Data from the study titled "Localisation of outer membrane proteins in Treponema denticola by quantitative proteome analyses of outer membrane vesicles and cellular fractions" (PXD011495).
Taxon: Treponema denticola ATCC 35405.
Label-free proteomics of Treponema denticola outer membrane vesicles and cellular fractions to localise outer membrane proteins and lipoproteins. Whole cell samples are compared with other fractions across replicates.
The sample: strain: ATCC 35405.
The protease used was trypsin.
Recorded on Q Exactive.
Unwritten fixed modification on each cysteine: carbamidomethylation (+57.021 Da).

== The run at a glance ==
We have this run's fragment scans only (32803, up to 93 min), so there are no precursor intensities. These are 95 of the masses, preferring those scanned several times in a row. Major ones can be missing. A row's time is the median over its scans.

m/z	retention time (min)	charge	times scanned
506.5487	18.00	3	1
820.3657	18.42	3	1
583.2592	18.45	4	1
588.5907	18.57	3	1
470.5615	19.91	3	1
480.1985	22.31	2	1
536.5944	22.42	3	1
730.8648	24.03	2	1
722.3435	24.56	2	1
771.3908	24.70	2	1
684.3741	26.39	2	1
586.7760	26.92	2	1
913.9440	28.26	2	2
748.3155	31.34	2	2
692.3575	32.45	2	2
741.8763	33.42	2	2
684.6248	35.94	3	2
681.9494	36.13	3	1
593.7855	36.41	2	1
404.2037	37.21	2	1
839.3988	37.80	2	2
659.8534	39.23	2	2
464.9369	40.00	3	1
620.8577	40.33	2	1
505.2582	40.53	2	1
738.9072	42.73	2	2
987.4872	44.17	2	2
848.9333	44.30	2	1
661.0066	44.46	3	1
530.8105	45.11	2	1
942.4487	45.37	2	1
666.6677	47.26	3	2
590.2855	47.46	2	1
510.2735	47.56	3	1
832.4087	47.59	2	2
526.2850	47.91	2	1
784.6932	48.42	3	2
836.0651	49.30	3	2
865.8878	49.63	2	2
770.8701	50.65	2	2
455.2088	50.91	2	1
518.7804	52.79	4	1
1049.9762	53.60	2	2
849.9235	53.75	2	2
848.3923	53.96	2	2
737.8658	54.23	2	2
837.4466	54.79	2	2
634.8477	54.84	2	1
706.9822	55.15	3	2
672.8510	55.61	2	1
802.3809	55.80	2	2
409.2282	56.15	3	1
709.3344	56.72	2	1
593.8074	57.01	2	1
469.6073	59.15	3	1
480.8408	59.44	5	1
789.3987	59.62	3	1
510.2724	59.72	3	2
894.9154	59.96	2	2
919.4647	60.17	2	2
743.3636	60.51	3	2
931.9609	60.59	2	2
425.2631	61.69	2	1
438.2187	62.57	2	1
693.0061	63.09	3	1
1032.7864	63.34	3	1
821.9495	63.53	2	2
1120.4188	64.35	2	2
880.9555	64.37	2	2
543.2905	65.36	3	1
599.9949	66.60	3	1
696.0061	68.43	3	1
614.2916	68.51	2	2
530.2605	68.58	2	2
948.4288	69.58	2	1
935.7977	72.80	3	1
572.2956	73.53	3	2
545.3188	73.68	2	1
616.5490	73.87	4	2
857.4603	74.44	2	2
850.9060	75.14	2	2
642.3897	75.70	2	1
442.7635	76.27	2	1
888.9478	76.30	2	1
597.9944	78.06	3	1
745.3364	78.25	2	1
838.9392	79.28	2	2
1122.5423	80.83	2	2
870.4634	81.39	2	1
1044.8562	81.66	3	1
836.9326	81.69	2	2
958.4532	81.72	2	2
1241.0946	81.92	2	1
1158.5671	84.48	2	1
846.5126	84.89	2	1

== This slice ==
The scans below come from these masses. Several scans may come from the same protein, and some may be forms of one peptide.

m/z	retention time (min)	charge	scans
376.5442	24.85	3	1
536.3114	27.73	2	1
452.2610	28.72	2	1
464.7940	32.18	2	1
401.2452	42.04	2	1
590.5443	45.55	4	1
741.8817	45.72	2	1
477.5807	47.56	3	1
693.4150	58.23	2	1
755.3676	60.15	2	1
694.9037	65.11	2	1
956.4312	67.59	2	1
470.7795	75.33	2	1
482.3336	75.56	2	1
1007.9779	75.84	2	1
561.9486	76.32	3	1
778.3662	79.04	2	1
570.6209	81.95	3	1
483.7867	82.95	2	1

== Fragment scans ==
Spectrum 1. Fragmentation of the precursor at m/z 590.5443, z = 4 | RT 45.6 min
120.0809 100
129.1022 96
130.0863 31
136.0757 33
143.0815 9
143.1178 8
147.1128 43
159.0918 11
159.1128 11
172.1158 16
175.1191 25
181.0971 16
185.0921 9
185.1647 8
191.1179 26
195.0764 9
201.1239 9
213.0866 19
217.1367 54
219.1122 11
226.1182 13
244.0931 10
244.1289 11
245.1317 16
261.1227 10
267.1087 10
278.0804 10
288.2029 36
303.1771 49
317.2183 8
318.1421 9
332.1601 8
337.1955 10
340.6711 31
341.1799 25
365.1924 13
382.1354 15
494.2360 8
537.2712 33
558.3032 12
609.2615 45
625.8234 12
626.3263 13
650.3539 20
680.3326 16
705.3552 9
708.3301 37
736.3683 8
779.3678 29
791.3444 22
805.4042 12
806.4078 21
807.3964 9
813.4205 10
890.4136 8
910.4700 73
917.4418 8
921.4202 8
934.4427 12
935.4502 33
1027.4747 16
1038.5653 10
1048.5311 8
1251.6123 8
Sequence: unknown

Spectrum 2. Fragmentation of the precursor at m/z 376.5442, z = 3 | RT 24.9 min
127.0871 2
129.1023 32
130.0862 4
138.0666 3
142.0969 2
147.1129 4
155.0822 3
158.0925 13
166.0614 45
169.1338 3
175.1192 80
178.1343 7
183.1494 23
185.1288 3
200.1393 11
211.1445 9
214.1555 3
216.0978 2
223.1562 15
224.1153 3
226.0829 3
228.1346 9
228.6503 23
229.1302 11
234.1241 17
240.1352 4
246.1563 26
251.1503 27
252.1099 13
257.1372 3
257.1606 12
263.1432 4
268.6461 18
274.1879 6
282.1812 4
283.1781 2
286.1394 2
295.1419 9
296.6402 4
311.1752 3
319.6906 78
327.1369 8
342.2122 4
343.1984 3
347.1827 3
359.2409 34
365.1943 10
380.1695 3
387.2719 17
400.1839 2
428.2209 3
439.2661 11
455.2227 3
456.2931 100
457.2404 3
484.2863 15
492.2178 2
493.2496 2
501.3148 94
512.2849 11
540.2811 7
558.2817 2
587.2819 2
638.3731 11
Sequence: AKE[Methyl]NTNPLAR
ID confidence: 85%
Fragment matches:
| m/z | ion |
|---|---|
| 456.29 | y4 |
| 175.12 | y1 |
| 359.24 | y3 |
| 246.16 | y2 |
| 228.65 | y4^2 |
| 158.09 | y1-17 |
| 200.14 | b2 |
| 229.13 | y2-17 |
| 439.27 | y4-17 |
| 540.28 | b5-18 |
| 342.21 | y3-17 |
| 282.18 | int. PLA |
| 343.20 | b3 |
| 457.24 | b4 |

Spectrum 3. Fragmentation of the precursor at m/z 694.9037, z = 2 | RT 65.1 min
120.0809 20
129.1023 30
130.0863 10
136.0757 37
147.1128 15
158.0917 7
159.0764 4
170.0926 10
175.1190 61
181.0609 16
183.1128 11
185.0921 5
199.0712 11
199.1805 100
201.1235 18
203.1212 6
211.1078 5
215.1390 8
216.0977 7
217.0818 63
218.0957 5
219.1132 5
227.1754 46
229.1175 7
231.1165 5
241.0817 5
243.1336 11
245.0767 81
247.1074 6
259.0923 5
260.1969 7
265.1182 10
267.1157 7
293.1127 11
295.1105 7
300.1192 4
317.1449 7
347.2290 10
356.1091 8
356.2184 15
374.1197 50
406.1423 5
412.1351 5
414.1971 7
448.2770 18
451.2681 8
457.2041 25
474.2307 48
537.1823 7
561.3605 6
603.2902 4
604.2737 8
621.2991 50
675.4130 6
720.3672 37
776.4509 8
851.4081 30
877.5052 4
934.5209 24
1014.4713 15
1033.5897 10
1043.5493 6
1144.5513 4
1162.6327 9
Sequence: LIEVGTTNITSLK
ID confidence: 99%
Fragment matches:
| m/z | ion |
|---|---|
| 199.18 | a2 |
| 227.18 | b2 |
| 129.10 | y1-18 |
| 934.52 | y9 |
| 448.28 | y4 |
| 147.11 | y1 |
| 356.22 | b3 |
| 130.09 | y1-17 |
| 347.23 | y3 |
| 1033.59 | y10 |
| 1162.63 | y11 |
| 776.45 | y7 |
| 317.14 | int. TTN |
| 260.20 | y2 |
| 561.36 | y5 |
| 877.51 | y8 |
Likely interfering peptide: DEEYMVFPSDR (2+, m/z 694.30): y1 175.12, b2 245.08, b3 374.12, y4 474.23, b4 537.18, y5 621.30, y6 720.37, y7 851.41, y8 1014.47

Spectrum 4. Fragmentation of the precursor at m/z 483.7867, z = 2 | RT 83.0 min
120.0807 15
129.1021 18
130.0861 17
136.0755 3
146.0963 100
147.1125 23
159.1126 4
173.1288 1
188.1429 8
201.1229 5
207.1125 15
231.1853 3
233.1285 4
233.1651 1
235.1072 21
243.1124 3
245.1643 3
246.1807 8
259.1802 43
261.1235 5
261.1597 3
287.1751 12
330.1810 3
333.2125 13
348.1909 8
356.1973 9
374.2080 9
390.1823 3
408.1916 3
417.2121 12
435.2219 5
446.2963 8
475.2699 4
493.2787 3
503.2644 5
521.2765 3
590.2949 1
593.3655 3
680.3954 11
Sequence: [Delta:H(2)C(2)]-IFSFLSVK
ID confidence: 90%
Fragment matches:
| m/z | ion |
|---|---|
| 259.18 | a2 |
| 147.11 | y1 |
| 235.11 | int. FS |
| 129.10 | y1-18 |
| 130.09 | y1-17 |
| 120.08 | imm F |
| 207.11 | int. FS-28 |
| 333.21 | y3 |
| 287.18 | b2 |
| 680.40 | y6 |
| 374.21 | b3 |
| 356.20 | b3-18 |
| 246.18 | y2 |
| 348.19 | int. SFL |
| 446.30 | y4 |
| 503.26 | b4-18 |
| 201.12 | int. LS |
| 435.22 | int. SFLS |
| 475.27 | prec-17^2 |
| 330.18 | int. SFL-18 |
| 261.16 | int. FL |
| 593.37 | y5 |
| 493.28 | a4 |
| 521.28 | b4 |
| 233.17 | int. FL-28 |
| 173.13 | int. LS-28 |

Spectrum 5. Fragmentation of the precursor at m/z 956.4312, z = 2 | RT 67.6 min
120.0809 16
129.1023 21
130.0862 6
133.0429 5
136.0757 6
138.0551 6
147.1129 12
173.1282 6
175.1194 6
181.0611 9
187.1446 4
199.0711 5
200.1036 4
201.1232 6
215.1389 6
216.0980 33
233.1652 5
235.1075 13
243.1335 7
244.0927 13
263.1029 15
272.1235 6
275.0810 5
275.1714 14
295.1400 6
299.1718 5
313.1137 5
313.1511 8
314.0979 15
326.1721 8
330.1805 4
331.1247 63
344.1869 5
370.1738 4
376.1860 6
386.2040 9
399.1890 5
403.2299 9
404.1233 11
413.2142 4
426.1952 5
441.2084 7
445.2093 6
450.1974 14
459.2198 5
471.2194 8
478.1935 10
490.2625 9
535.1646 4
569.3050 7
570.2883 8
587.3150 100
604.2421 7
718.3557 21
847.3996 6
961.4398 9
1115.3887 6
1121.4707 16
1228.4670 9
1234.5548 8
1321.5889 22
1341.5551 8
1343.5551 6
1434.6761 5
Sequence: SQDFLSLCNEMPSQGAK
ID confidence: 99%
Fragment matches:
| m/z | ion |
|---|---|
| 587.32 | y6 |
| 331.12 | b3 |
| 216.10 | b2 |
| 1321.59 | y12 |
| 718.36 | y7 |
| 129.10 | y1-18 |
| 1121.47 | y10 |
| 120.08 | imm F |
| 263.10 | int. DF |
| 314.10 | b3-17 |
| 275.17 | y3 |
| 450.20 | a4 |
| 244.09 | int. QD |
| 235.11 | int. DF-28 |
| 147.11 | y1 |
| 404.12 | int. CNE |
| 478.19 | b4 |
| 961.44 | y9 |
| 403.23 | y4 |
| 386.20 | y4-17 |
| 490.26 | y5 |
| 1234.55 | y11 |
| 570.29 | y6-17 |
| 313.15 | int. PSQ |
| 441.21 | int. PSQGA |
| 569.31 | y6-18 |
| 295.14 | int. PSQ-18 |
| 130.09 | y1-17 |
| 201.12 | y2-17 |
| 847.40 | y8 |
| 376.19 | int. DFL |
| 275.08 | int. CN |
| 1434.68 | y13 |
| 199.07 | b2-17 |
| 133.04 | imm C(cam) |
| 313.11 | b3-18 |
| 535.16 | int. CNEM |
| 370.17 | int. PSQG |

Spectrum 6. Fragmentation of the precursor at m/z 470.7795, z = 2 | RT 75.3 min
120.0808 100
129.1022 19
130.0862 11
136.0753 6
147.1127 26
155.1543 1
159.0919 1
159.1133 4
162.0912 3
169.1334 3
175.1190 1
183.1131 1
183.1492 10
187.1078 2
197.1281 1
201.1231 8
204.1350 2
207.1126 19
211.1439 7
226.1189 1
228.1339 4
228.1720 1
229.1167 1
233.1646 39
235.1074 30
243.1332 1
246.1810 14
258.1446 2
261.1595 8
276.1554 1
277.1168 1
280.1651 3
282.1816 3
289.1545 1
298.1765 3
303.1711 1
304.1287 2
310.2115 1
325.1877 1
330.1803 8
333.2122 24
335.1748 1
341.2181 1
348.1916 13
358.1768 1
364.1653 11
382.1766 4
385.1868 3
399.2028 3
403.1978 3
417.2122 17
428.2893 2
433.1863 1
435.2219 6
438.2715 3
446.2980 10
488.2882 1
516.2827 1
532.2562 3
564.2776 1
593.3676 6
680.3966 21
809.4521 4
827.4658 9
Relative to scan 4, this peptide measures about 26.01 Da lighter. The peaks in common include that scan's y1, y2, y3, y4, y5 and y6. Moved by the same mass: that scan's b2 to 261.16, b3 to 348.19.
Sequence: IFSFLSVK
ID confidence: 99%
Fragment matches:
| m/z | ion |
|---|---|
| 120.08 | imm F |
| 233.16 | a2 |
| 235.11 | int. FS |
| 147.11 | y1 |
| 333.21 | y3 |
| 680.40 | y6 |
| 207.11 | int. FS-28 |
| 129.10 | y1-18 |
| 246.18 | y2 |
| 348.19 | b3 |
| 364.17 | int. FSF-18 |
| 130.09 | y1-17 |
| 446.30 | y4 |
| 827.47 | y7 |
| 261.16 | b2 |
| 330.18 | b3-18 |
| 201.12 | int. LS |
| 435.22 | int. SFLS |
| 593.37 | y5 |
| 382.18 | int. FSF |
| 809.45 | y7-18 |
| 159.11 | int. SV-28 |
| 187.11 | int. SV |
| 428.29 | y4-18 |
| 228.17 | y2-18 |
| 183.11 | int. LS-18 |

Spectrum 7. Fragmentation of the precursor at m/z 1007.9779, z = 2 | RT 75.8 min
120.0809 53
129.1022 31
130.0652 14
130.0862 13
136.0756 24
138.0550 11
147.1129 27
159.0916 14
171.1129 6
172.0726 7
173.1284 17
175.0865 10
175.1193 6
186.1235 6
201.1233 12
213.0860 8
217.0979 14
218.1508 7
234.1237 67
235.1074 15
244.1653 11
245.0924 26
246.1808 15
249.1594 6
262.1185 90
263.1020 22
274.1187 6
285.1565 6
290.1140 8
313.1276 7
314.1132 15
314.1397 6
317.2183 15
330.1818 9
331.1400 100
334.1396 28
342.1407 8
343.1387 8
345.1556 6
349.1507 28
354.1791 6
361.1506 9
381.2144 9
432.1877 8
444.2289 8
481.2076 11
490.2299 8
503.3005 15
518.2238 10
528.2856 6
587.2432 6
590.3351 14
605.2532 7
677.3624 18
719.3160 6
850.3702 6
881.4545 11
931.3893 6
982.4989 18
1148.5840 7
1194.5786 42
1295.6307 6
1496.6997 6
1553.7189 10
Sequence: NFSLGGGSTPDTGFSSWAVK
ID confidence: 99%
Fragment matches:
| m/z | ion |
|---|---|
| 331.14 | b3-18 |
| 262.12 | b2 |
| 234.12 | a2 |
| 120.08 | imm F |
| 1194.58 | y11 |
| 129.10 | y1-18 |
| 349.15 | b3 |
| 147.11 | y1 |
| 245.09 | b2-17 |
| 677.36 | y6 |
| 982.50 | y9 |
| 173.13 | int. SL-28 |
| 246.18 | y2 |
| 503.30 | y4 |
| 317.22 | y3 |
| 235.11 | int. FS |
| 590.34 | y5 |
| 159.09 | imm W |
| 217.10 | int. FS-18 |
| 130.09 | y1-17 |
| 201.12 | int. SL |
| 881.45 | y8 |
| 518.22 | int. PDTGF |
| 1553.72 | y16 |
| 361.15 | int. SSW |
| 432.19 | int. SSWA |
| 343.14 | int. SSW-18 |
| 444.23 | b4-18 |
| 213.09 | int. PD |
| 605.25 | int. PDTGFS |
| 172.07 | int. GGG |
| 171.11 | int. LG |
| 345.16 | int. SWA |
| 285.16 | int. LGGG |
| 1295.63 | y12 |
| 274.12 | int. SW |
| 1496.70 | y15 |

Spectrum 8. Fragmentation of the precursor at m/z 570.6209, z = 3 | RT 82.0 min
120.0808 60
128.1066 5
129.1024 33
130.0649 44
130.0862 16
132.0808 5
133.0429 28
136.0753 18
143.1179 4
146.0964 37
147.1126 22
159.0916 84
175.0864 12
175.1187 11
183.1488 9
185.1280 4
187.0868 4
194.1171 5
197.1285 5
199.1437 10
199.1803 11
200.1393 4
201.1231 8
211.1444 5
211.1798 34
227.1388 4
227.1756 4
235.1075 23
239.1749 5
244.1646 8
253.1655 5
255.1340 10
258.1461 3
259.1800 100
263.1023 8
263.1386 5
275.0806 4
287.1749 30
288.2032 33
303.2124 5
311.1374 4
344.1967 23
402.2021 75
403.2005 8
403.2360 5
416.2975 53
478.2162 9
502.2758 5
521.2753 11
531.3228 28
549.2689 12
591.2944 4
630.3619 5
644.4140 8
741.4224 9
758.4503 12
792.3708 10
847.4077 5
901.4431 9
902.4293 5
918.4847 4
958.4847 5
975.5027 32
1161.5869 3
Sequence: [Delta:H(2)C(2)]-FLDFWGCNIDLRK
ID confidence: 90%
Fragment matches:
| m/z | ion |
|---|---|
| 259.18 | a2 |
| 159.09 | imm W |
| 402.20 | b3 |
| 120.08 | imm F |
| 416.30 | y3 |
| 146.10 | a1 |
| 129.10 | y1-18 |
| 975.50 | y8 |
| 287.17 | b2 |
| 531.32 | y4 |
| 133.04 | imm C(cam) |
| 235.11 | int. DF-28 |
| 147.11 | y1 |
| 130.09 | y1-17 |
| 549.27 | b4 |
| 758.45 | y6 |
| 521.28 | a4 |
| 792.37 | b6 |
| 741.42 | y6-17 |
| 263.10 | int. DF |
| 644.41 | y5 |
| 303.21 | y2 |
| 958.48 | y8-17 |
| 918.48 | y7 |
| 275.08 | int. CN |
| 200.14 | y3-17^2 |
| 1161.59 | y9 |

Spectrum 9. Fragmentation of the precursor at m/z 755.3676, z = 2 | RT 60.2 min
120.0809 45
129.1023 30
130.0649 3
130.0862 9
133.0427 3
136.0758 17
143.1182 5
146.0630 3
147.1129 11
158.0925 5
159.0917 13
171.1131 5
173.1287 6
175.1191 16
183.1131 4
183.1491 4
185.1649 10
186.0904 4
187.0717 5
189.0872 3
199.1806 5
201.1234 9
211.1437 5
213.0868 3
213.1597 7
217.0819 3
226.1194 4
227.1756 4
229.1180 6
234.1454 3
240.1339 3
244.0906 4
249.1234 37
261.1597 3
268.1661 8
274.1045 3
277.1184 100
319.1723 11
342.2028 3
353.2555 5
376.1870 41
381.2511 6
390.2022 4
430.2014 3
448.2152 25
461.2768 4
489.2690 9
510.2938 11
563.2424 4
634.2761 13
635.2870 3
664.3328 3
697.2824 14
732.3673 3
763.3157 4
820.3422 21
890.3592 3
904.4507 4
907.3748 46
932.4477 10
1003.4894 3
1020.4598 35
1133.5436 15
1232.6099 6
Sequence: FEVIISGEADESGR with an M+1 precursor
ID confidence: 99%
Fragment matches:
| m/z | ion |
|---|---|
| 277.12 | b2 |
| 907.37 | y9 |
| 120.08 | imm F |
| 376.19 | b3 |
| 249.12 | a2 |
| 1020.46 | y10 |
| 448.22 | y4 |
| 820.34 | y8 |
| 175.12 | y1 |
| 1133.54 | y11 |
| 634.28 | y6 |
| 319.17 | y3 |
| 185.16 | int. VI-28 |
| 201.12 | int. IS |
| 489.27 | b4 |
| 213.16 | int. VI |
| 173.13 | int. IS-28 |
| 229.12 | int. EV |
| 1232.61 | y12 |
| 158.09 | y1-17 |
| 199.18 | int. II-28 |
| 187.07 | int. GE |
| 227.18 | int. II |
| 461.28 | a4 |
| 183.11 | int. IS-18 |
| 563.24 | y5 |
| 763.32 | y7 |
| 430.20 | y4-18 |
| 342.20 | int. EVI |
| 217.08 | int. ES |
| 274.10 | int. SGE |
| 189.09 | int. ES-28 |

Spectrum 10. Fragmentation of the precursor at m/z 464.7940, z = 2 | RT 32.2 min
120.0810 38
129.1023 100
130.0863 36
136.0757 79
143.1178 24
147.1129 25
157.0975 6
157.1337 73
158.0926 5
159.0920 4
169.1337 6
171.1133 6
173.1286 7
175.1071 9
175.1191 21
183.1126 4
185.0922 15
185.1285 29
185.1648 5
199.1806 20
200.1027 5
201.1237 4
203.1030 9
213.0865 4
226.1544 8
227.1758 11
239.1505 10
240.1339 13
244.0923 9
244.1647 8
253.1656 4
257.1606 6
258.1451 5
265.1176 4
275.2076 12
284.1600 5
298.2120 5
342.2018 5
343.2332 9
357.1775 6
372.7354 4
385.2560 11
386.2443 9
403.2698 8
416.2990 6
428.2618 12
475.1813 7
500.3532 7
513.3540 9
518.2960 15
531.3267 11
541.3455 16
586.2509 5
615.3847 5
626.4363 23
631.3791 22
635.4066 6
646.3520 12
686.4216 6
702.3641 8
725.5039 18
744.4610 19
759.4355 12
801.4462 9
Sequence: ALLLDQKK
ID confidence: 95%
Fragment matches:
| m/z | ion |
|---|---|
| 129.10 | y1-18 |
| 157.13 | a2 |
| 130.09 | y1-17 |
| 185.13 | b2 |
| 147.11 | y1 |
| 631.38 | y5 |
| 744.46 | y6 |
| 518.30 | y4 |
| 275.21 | y2 |
| 385.26 | y3-18 |
| 386.24 | y3-17 |
| 403.27 | y3 |
| 357.18 | int. LDQ |
| 298.21 | b3 |
| 342.20 | int. LLD |
| 372.74 | y6^2 |
Likely interfering peptide: KDADIVLR (2+, m/z 465.27): y1 175.12, y4 500.35, y5 615.38, y6 686.42, y7 801.45

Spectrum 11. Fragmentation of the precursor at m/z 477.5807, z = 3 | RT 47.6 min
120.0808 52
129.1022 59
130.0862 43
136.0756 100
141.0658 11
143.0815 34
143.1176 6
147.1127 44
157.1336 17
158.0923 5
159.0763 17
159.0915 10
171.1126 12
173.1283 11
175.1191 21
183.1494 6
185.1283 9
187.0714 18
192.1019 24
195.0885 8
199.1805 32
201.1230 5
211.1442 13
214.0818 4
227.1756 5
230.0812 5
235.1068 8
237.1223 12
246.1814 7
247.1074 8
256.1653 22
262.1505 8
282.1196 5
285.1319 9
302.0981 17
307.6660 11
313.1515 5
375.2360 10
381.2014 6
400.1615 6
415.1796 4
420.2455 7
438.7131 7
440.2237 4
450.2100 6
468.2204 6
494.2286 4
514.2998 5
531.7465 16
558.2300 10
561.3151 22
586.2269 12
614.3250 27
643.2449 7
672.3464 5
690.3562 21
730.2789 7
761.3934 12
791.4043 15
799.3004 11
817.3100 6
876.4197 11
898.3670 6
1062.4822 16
Sequence: AALLGEDFHGSSVK
ID confidence: 99%
Fragment matches:
| m/z | ion |
|---|---|
| 129.10 | y1-18 |
| 120.08 | imm F |
| 147.11 | y1 |
| 130.09 | y1-17 |
| 143.08 | b2 |
| 614.33 | y6 |
| 256.17 | b3 |
| 302.10 | int. GED |
| 1062.48 | y10 |
| 531.75 | y10^2 |
| 761.39 | y7 |
| 876.42 | y8 |
| 307.67 | y6^2 |
| 438.71 | y8^2 |
| 420.25 | y4 |
| 246.18 | y2 |
| 400.16 | int. DFH |
| 381.20 | y7^2 |
| 282.12 | int. HGS |
| 494.23 | y9-18^2 |
| 415.18 | int. LGED |

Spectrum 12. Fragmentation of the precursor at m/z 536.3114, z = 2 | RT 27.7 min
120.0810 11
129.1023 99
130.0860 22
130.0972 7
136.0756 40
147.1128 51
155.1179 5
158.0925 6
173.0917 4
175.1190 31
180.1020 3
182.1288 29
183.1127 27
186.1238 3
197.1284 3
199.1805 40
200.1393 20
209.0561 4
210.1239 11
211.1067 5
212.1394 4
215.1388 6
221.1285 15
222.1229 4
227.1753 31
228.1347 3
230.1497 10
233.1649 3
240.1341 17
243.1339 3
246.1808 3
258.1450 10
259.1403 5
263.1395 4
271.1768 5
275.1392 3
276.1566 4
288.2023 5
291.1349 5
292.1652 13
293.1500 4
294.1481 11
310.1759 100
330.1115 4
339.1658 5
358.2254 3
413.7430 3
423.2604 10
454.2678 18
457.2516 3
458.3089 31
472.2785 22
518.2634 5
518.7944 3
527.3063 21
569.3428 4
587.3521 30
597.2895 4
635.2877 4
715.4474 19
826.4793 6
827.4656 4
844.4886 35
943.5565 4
Sequence: QVEKEGIIR
ID confidence: 99%
Fragment matches:
| m/z | ion |
|---|---|
| 844.49 | y7 |
| 175.12 | y1 |
| 458.31 | y4 |
| 587.35 | y5 |
| 472.28 | y8^2 |
| 527.31 | prec-18^2 |
| 200.14 | a2 |
| 715.45 | y6 |
| 210.12 | b2-18 |
| 158.09 | y1-17 |
| 826.48 | y7-18 |
| 288.20 | y2 |
| 271.18 | y2-17 |
| 339.17 | b3-18 |
| 211.11 | b2-17 |
| 827.47 | y7-17 |
| 597.29 | b5-17 |
| 943.56 | y8 |
| 569.34 | y5-18 |
| 358.23 | y6^2 |
| 413.74 | y7-18^2 |
| 228.13 | b2 |

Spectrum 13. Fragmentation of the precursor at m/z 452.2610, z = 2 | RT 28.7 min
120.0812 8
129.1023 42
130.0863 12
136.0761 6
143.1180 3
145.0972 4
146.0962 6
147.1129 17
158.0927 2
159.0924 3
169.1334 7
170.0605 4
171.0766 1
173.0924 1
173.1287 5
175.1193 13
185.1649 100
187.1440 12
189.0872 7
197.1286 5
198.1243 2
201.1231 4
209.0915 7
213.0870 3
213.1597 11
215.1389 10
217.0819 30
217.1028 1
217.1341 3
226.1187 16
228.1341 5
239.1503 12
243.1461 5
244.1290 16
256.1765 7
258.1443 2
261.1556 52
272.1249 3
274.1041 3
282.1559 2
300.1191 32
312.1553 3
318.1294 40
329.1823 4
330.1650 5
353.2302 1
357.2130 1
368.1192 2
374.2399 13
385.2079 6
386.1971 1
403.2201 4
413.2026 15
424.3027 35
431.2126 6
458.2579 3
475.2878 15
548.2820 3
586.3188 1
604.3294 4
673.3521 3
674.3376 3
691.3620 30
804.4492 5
Sequence: VISETINK
ID confidence: 98%
Fragment matches:
| m/z | ion |
|---|---|
| 185.16 | a2 |
| 261.16 | y2 |
| 129.10 | y1-18 |
| 318.13 | int. SET |
| 300.12 | int. SET-18 |
| 217.08 | int. SE |
| 691.36 | y6 |
| 147.11 | y1 |
| 244.13 | y2-17 |
| 475.29 | y4 |
| 374.24 | y3 |
| 187.14 | int. TI-28 |
| 130.09 | y1-17 |
| 213.16 | b2 |
| 215.14 | int. TI |
| 189.09 | int. SE-28 |
| 431.21 | int. ISET |
| 243.15 | y2-18 |
| 197.13 | int. TI-18 |
| 173.13 | int. IS-28 |
| 228.13 | int. IN |
| 804.45 | y7 |
| 330.17 | int. ISE |
| 201.12 | int. IS |
| 329.18 | int. TIN |
| 604.33 | y5 |
| 673.35 | y6-18 |
| 458.26 | y4-17 |
| 312.16 | int. ISE-18 |
| 674.34 | y6-17 |
| 357.21 | y3-17 |
| 586.32 | y5-18 |

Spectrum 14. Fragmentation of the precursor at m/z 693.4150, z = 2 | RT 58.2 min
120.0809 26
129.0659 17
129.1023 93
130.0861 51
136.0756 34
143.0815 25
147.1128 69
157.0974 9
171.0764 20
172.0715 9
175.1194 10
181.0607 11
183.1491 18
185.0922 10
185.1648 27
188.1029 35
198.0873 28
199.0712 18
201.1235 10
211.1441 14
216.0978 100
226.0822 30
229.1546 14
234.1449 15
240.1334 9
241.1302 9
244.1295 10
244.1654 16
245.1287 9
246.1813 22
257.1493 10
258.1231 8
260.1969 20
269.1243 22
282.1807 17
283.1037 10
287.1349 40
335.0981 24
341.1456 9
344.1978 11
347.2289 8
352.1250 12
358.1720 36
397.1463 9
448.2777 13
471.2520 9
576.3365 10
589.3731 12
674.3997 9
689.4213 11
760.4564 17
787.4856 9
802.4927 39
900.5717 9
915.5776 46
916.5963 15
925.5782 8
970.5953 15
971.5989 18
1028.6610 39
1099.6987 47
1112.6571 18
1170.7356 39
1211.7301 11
Sequence: NTAALIGRPFVVK
ID confidence: 99%
Fragment matches:
| m/z | ion |
|---|---|
| 216.10 | b2 |
| 129.10 | y1-18 |
| 147.11 | y1 |
| 130.09 | y1-17 |
| 1099.70 | y10 |
| 915.58 | y8 |
| 287.13 | b3 |
| 802.49 | y7 |
| 1028.66 | y9 |
| 1170.74 | y11 |
| 358.17 | b4 |
| 188.10 | a2 |
| 198.09 | b2-18 |
| 120.08 | imm F |
| 143.08 | int. AA |
| 246.18 | y2 |
| 269.12 | b3-18 |
| 199.07 | b2-17 |
| 229.15 | y2-17 |
| 589.37 | y5 |
| 344.20 | int. PFV |
| 244.13 | int. TAA |
| 245.13 | int. PF |
| 471.25 | b5 |
| 341.15 | b4-17 |
Likely interfering peptide: ENGNPLALQTLSK (2+, m/z 692.87): y2 234.14, y3 347.23, y4 448.28, y5 576.34, y6 689.42, y7 760.46, y9 970.60

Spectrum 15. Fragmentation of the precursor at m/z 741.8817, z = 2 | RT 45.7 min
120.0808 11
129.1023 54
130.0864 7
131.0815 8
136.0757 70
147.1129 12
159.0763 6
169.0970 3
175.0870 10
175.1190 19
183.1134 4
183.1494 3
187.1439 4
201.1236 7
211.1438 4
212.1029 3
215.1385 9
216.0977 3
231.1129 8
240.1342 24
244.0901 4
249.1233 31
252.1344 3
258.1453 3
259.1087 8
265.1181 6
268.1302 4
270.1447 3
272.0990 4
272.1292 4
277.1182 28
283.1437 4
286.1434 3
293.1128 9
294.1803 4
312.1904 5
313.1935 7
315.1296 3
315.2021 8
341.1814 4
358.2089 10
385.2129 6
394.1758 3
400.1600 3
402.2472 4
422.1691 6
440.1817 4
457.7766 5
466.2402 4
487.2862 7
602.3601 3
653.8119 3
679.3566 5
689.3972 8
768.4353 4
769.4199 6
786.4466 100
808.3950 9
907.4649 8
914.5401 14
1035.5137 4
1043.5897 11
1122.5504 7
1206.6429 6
Sequence: EFYEKPSTVLNR
ID confidence: 99%
Fragment matches:
| m/z | ion |
|---|---|
| 786.45 | y7 |
| 136.08 | imm Y |
| 249.12 | a2 |
| 277.12 | b2 |
| 240.13 | int. EK-18 |
| 175.12 | y1 |
| 914.54 | y8 |
| 1043.59 | y9 |
| 120.08 | imm F |
| 293.11 | int. YE |
| 689.40 | y6 |
| 259.11 | b2-18 |
| 201.12 | int. TV |
| 1206.64 | y10 |
| 265.12 | int. YE-28 |
| 769.42 | y7-17 |
| 422.17 | b3-18 |
| 385.21 | y3-17 |
| 457.78 | y8^2 |
| 440.18 | b3 |
| 183.11 | int. TV-18 |
| 768.44 | y7-18 |
| 402.25 | y3 |
| 602.36 | y5 |
| 258.15 | int. EK |

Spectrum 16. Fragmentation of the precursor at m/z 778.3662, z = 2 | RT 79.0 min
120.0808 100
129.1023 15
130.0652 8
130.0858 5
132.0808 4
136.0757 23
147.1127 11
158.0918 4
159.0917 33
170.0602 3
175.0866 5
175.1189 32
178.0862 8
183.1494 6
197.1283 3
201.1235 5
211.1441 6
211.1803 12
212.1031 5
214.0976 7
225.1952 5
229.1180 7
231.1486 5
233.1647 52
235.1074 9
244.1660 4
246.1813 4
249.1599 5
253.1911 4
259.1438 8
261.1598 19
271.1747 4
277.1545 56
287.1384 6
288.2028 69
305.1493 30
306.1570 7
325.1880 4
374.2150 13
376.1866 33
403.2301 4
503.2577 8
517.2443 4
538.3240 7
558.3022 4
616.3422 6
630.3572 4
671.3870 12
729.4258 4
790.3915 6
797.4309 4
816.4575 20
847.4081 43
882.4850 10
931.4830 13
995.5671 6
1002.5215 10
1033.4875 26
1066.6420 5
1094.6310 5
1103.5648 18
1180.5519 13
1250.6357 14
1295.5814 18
Sequence: FLDFWGCNIDLR
ID confidence: 90%
Fragment matches:
| m/z | ion |
|---|---|
| 120.08 | imm F |
| 288.20 | y2 |
| 233.16 | a2 |
| 847.41 | y7 |
| 159.09 | imm W |
| 376.19 | b3 |
| 175.12 | y1 |
| 1033.49 | y8 |
| 261.16 | b2 |
| 1295.58 | y10 |
| 1180.55 | y9 |
| 229.12 | int. LD |
| 790.39 | y6 |
| 201.12 | int. LD-28 |
| 158.09 | y1-17 |
| 271.17 | y2-17 |
| 403.23 | y3 |
| 630.36 | y5 |
| 517.24 | y8^2 |

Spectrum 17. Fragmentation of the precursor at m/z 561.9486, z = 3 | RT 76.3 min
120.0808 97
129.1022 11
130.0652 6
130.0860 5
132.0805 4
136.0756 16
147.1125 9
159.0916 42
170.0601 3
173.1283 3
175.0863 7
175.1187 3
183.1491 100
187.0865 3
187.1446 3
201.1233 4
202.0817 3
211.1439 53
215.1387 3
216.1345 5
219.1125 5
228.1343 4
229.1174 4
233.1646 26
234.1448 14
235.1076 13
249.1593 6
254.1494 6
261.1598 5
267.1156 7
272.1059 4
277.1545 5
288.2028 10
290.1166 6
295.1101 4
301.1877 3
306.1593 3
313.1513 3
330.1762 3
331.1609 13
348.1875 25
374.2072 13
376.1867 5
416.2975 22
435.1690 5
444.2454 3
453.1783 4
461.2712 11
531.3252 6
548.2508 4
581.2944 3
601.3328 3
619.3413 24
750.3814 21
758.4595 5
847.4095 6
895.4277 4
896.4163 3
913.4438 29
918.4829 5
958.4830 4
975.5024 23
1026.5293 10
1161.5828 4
Compared with scan 8, this peptide measures about 26.02 Da lighter. The peaks in common include scan 8's y1, y3, y4, y7, y8 and y9. Shifted by that mass: scan 8's b2 to 261.16, b3 to 376.19.
Sequence: FLDFWGCNIDLRK
ID confidence: 99%
Fragment matches:
| m/z | ion |
|---|---|
| 120.08 | imm F |
| 159.09 | imm W |
| 233.16 | a2 |
| 348.19 | a3 |
| 975.50 | y8 |
| 416.30 | y3 |
| 129.10 | y1-18 |
| 147.11 | y1 |
| 531.33 | y4 |
| 918.48 | y7 |
| 130.09 | y1-17 |
| 376.19 | b3 |
| 261.16 | b2 |
| 1161.58 | y9 |
| 958.48 | y8-17 |
| 581.29 | y9^2 |

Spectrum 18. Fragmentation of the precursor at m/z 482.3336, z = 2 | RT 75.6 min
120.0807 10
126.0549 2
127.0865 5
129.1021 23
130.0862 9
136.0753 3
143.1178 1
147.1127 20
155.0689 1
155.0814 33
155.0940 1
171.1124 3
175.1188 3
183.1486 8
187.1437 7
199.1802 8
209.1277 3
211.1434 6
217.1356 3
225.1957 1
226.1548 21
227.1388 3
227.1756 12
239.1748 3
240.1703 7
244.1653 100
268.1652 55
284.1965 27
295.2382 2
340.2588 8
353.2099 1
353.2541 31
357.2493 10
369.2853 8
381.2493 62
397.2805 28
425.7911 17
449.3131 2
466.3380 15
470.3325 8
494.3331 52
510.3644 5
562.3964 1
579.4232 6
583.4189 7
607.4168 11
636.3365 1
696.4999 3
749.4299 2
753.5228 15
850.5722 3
Sequence: IPGLIIIPK
ID confidence: 99%
Fragment matches:
| m/z | ion |
|---|---|
| 244.17 | y2 |
| 381.25 | b4 |
| 268.17 | b3 |
| 494.33 | b5 |
| 155.08 | int. PG |
| 353.25 | a4 |
| 397.28 | int. GLII |
| 284.20 | int. GLI |
| 129.10 | y1-18 |
| 226.15 | y2-18 |
| 147.11 | y1 |
| 425.79 | y8^2 |
| 466.34 | a5 |
| 753.52 | y7 |
| 227.18 | int. LI |
| 607.42 | b6 |
| 357.25 | y3 |
| 130.09 | y1-17 |
| 340.26 | int. LII |
| 199.18 | int. LI-28 |
| 470.33 | y4 |
| 183.15 | a2 |
| 240.17 | a3 |
| 583.42 | y5 |
| 211.14 | b2 |
| 579.42 | a6 |
| 127.09 | int. PG-28 |
| 696.50 | y6 |
| 227.14 | y2-17 |
| 171.11 | int. GL |
| 850.57 | y8 |
| 143.12 | int. GL-28 |

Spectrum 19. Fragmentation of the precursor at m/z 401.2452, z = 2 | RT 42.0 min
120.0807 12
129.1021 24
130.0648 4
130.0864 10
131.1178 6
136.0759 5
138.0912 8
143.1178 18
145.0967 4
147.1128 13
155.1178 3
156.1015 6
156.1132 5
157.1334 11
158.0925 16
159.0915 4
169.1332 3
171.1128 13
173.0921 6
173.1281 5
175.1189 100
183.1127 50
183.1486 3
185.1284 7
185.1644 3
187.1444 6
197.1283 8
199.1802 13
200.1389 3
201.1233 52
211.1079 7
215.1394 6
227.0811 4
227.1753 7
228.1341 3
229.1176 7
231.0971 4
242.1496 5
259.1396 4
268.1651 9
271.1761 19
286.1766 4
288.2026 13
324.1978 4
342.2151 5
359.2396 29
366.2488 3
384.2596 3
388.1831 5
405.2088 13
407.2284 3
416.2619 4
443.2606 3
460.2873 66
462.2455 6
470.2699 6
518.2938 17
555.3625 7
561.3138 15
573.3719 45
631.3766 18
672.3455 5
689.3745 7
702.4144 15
Sequence: EVLTAIR
ID confidence: 85%
Fragment matches:
| m/z | ion |
|---|---|
| 175.12 | y1 |
| 460.29 | y4 |
| 201.12 | a2 |
| 573.37 | y5 |
| 359.24 | y3 |
| 271.18 | y2-17 |
| 158.09 | y1-17 |
| 288.20 | y2 |
| 157.13 | int. AI-28 |
| 268.17 | int. LTA-18 |
| 197.13 | int. LT-18 |
| 555.36 | y5-18 |
| 211.11 | b2-18 |
| 185.13 | int. AI |
| 229.12 | b2 |
| 215.14 | int. LT |
| 187.14 | int. LT-28 |
| 173.09 | int. TA |
| 342.22 | y3-17 |
| 286.18 | int. LTA |
| 145.10 | int. TA-28 |
| 443.26 | y4-17 |

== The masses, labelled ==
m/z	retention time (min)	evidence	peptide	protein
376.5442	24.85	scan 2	AKE[Methyl]NTNPLAR	selA
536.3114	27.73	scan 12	QVEKEGIIR	rpsU
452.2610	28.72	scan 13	VISETINK	Carboxypeptidase regulatory-like domain-containing protein (Q73KV9)
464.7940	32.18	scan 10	ALLLDQKK	selA
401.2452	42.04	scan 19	EVLTAIR	Methyl-accepting chemotaxis protein (Q73JZ0)
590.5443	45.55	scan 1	no label	-
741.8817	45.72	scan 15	EFYEKPSTVLNR	rpsU
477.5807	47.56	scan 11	AALLGEDFHGSSVK	Cyclic nucleotide binding domain protein (Q73JP5)
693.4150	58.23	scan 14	NTAALIGRPFVVK	selA
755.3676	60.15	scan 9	FEVIISGEADESGR with an M+1 precursor	Carboxypeptidase regulatory-like domain-containing protein (Q73KV9)
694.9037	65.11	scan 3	LIEVGTTNITSLK	selA
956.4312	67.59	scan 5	SQDFLSLCNEMPSQGAK	Cyclic nucleotide binding domain protein (Q73JP5)
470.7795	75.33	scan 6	IFSFLSVK	Cyclic nucleotide binding domain protein (Q73JP5)
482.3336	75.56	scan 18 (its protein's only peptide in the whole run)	IPGLIIIPK	Membrane protein, putative (Q73K42) (rests on one peptide)
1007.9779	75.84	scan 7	NFSLGGGSTPDTGFSSWAVK	selA
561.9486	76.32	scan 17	FLDFWGCNIDLRK	Carboxypeptidase regulatory-like domain-containing protein (Q73KV9)
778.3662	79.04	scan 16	FLDFWGCNIDLR	Carboxypeptidase regulatory-like domain-containing protein (Q73KV9)
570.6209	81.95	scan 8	[Delta:H(2)C(2)]-FLDFWGCNIDLRK	Carboxypeptidase regulatory-like domain-containing protein (Q73KV9)
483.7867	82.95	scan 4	[Delta:H(2)C(2)]-IFSFLSVK	Cyclic nucleotide binding domain protein (Q73JP5)

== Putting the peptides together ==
- Scans 2, 3, 7, 10 and 14: 5 peptides of L-seryl-tRNA(Sec) selenium transferase (selA, Q73JT2). These scans cover residues 2-11, 26-38, 196-208, 346-353 and 376-395 of its 448 residues.
- Scans 4, 5, 6 and 11: 3 peptides of Cyclic nucleotide binding domain protein (TDE_2437, Q73JP5). These scans cover residues 43-50, 104-117 and 129-145 of its 179 residues.
- Scans 8, 9, 13, 16 and 17: 4 peptides of Carboxypeptidase regulatory-like domain-containing protein (TDE_2108, Q73KV9). These scans cover residues 28-41, 64-76 and 148-155 of its 197 residues.
- Scans 12 and 15: 2 peptides of Small ribosomal subunit protein bS21 (rpsU, Q73JR1). These scans cover residues 22-30 and 36-47 of its 69 residues.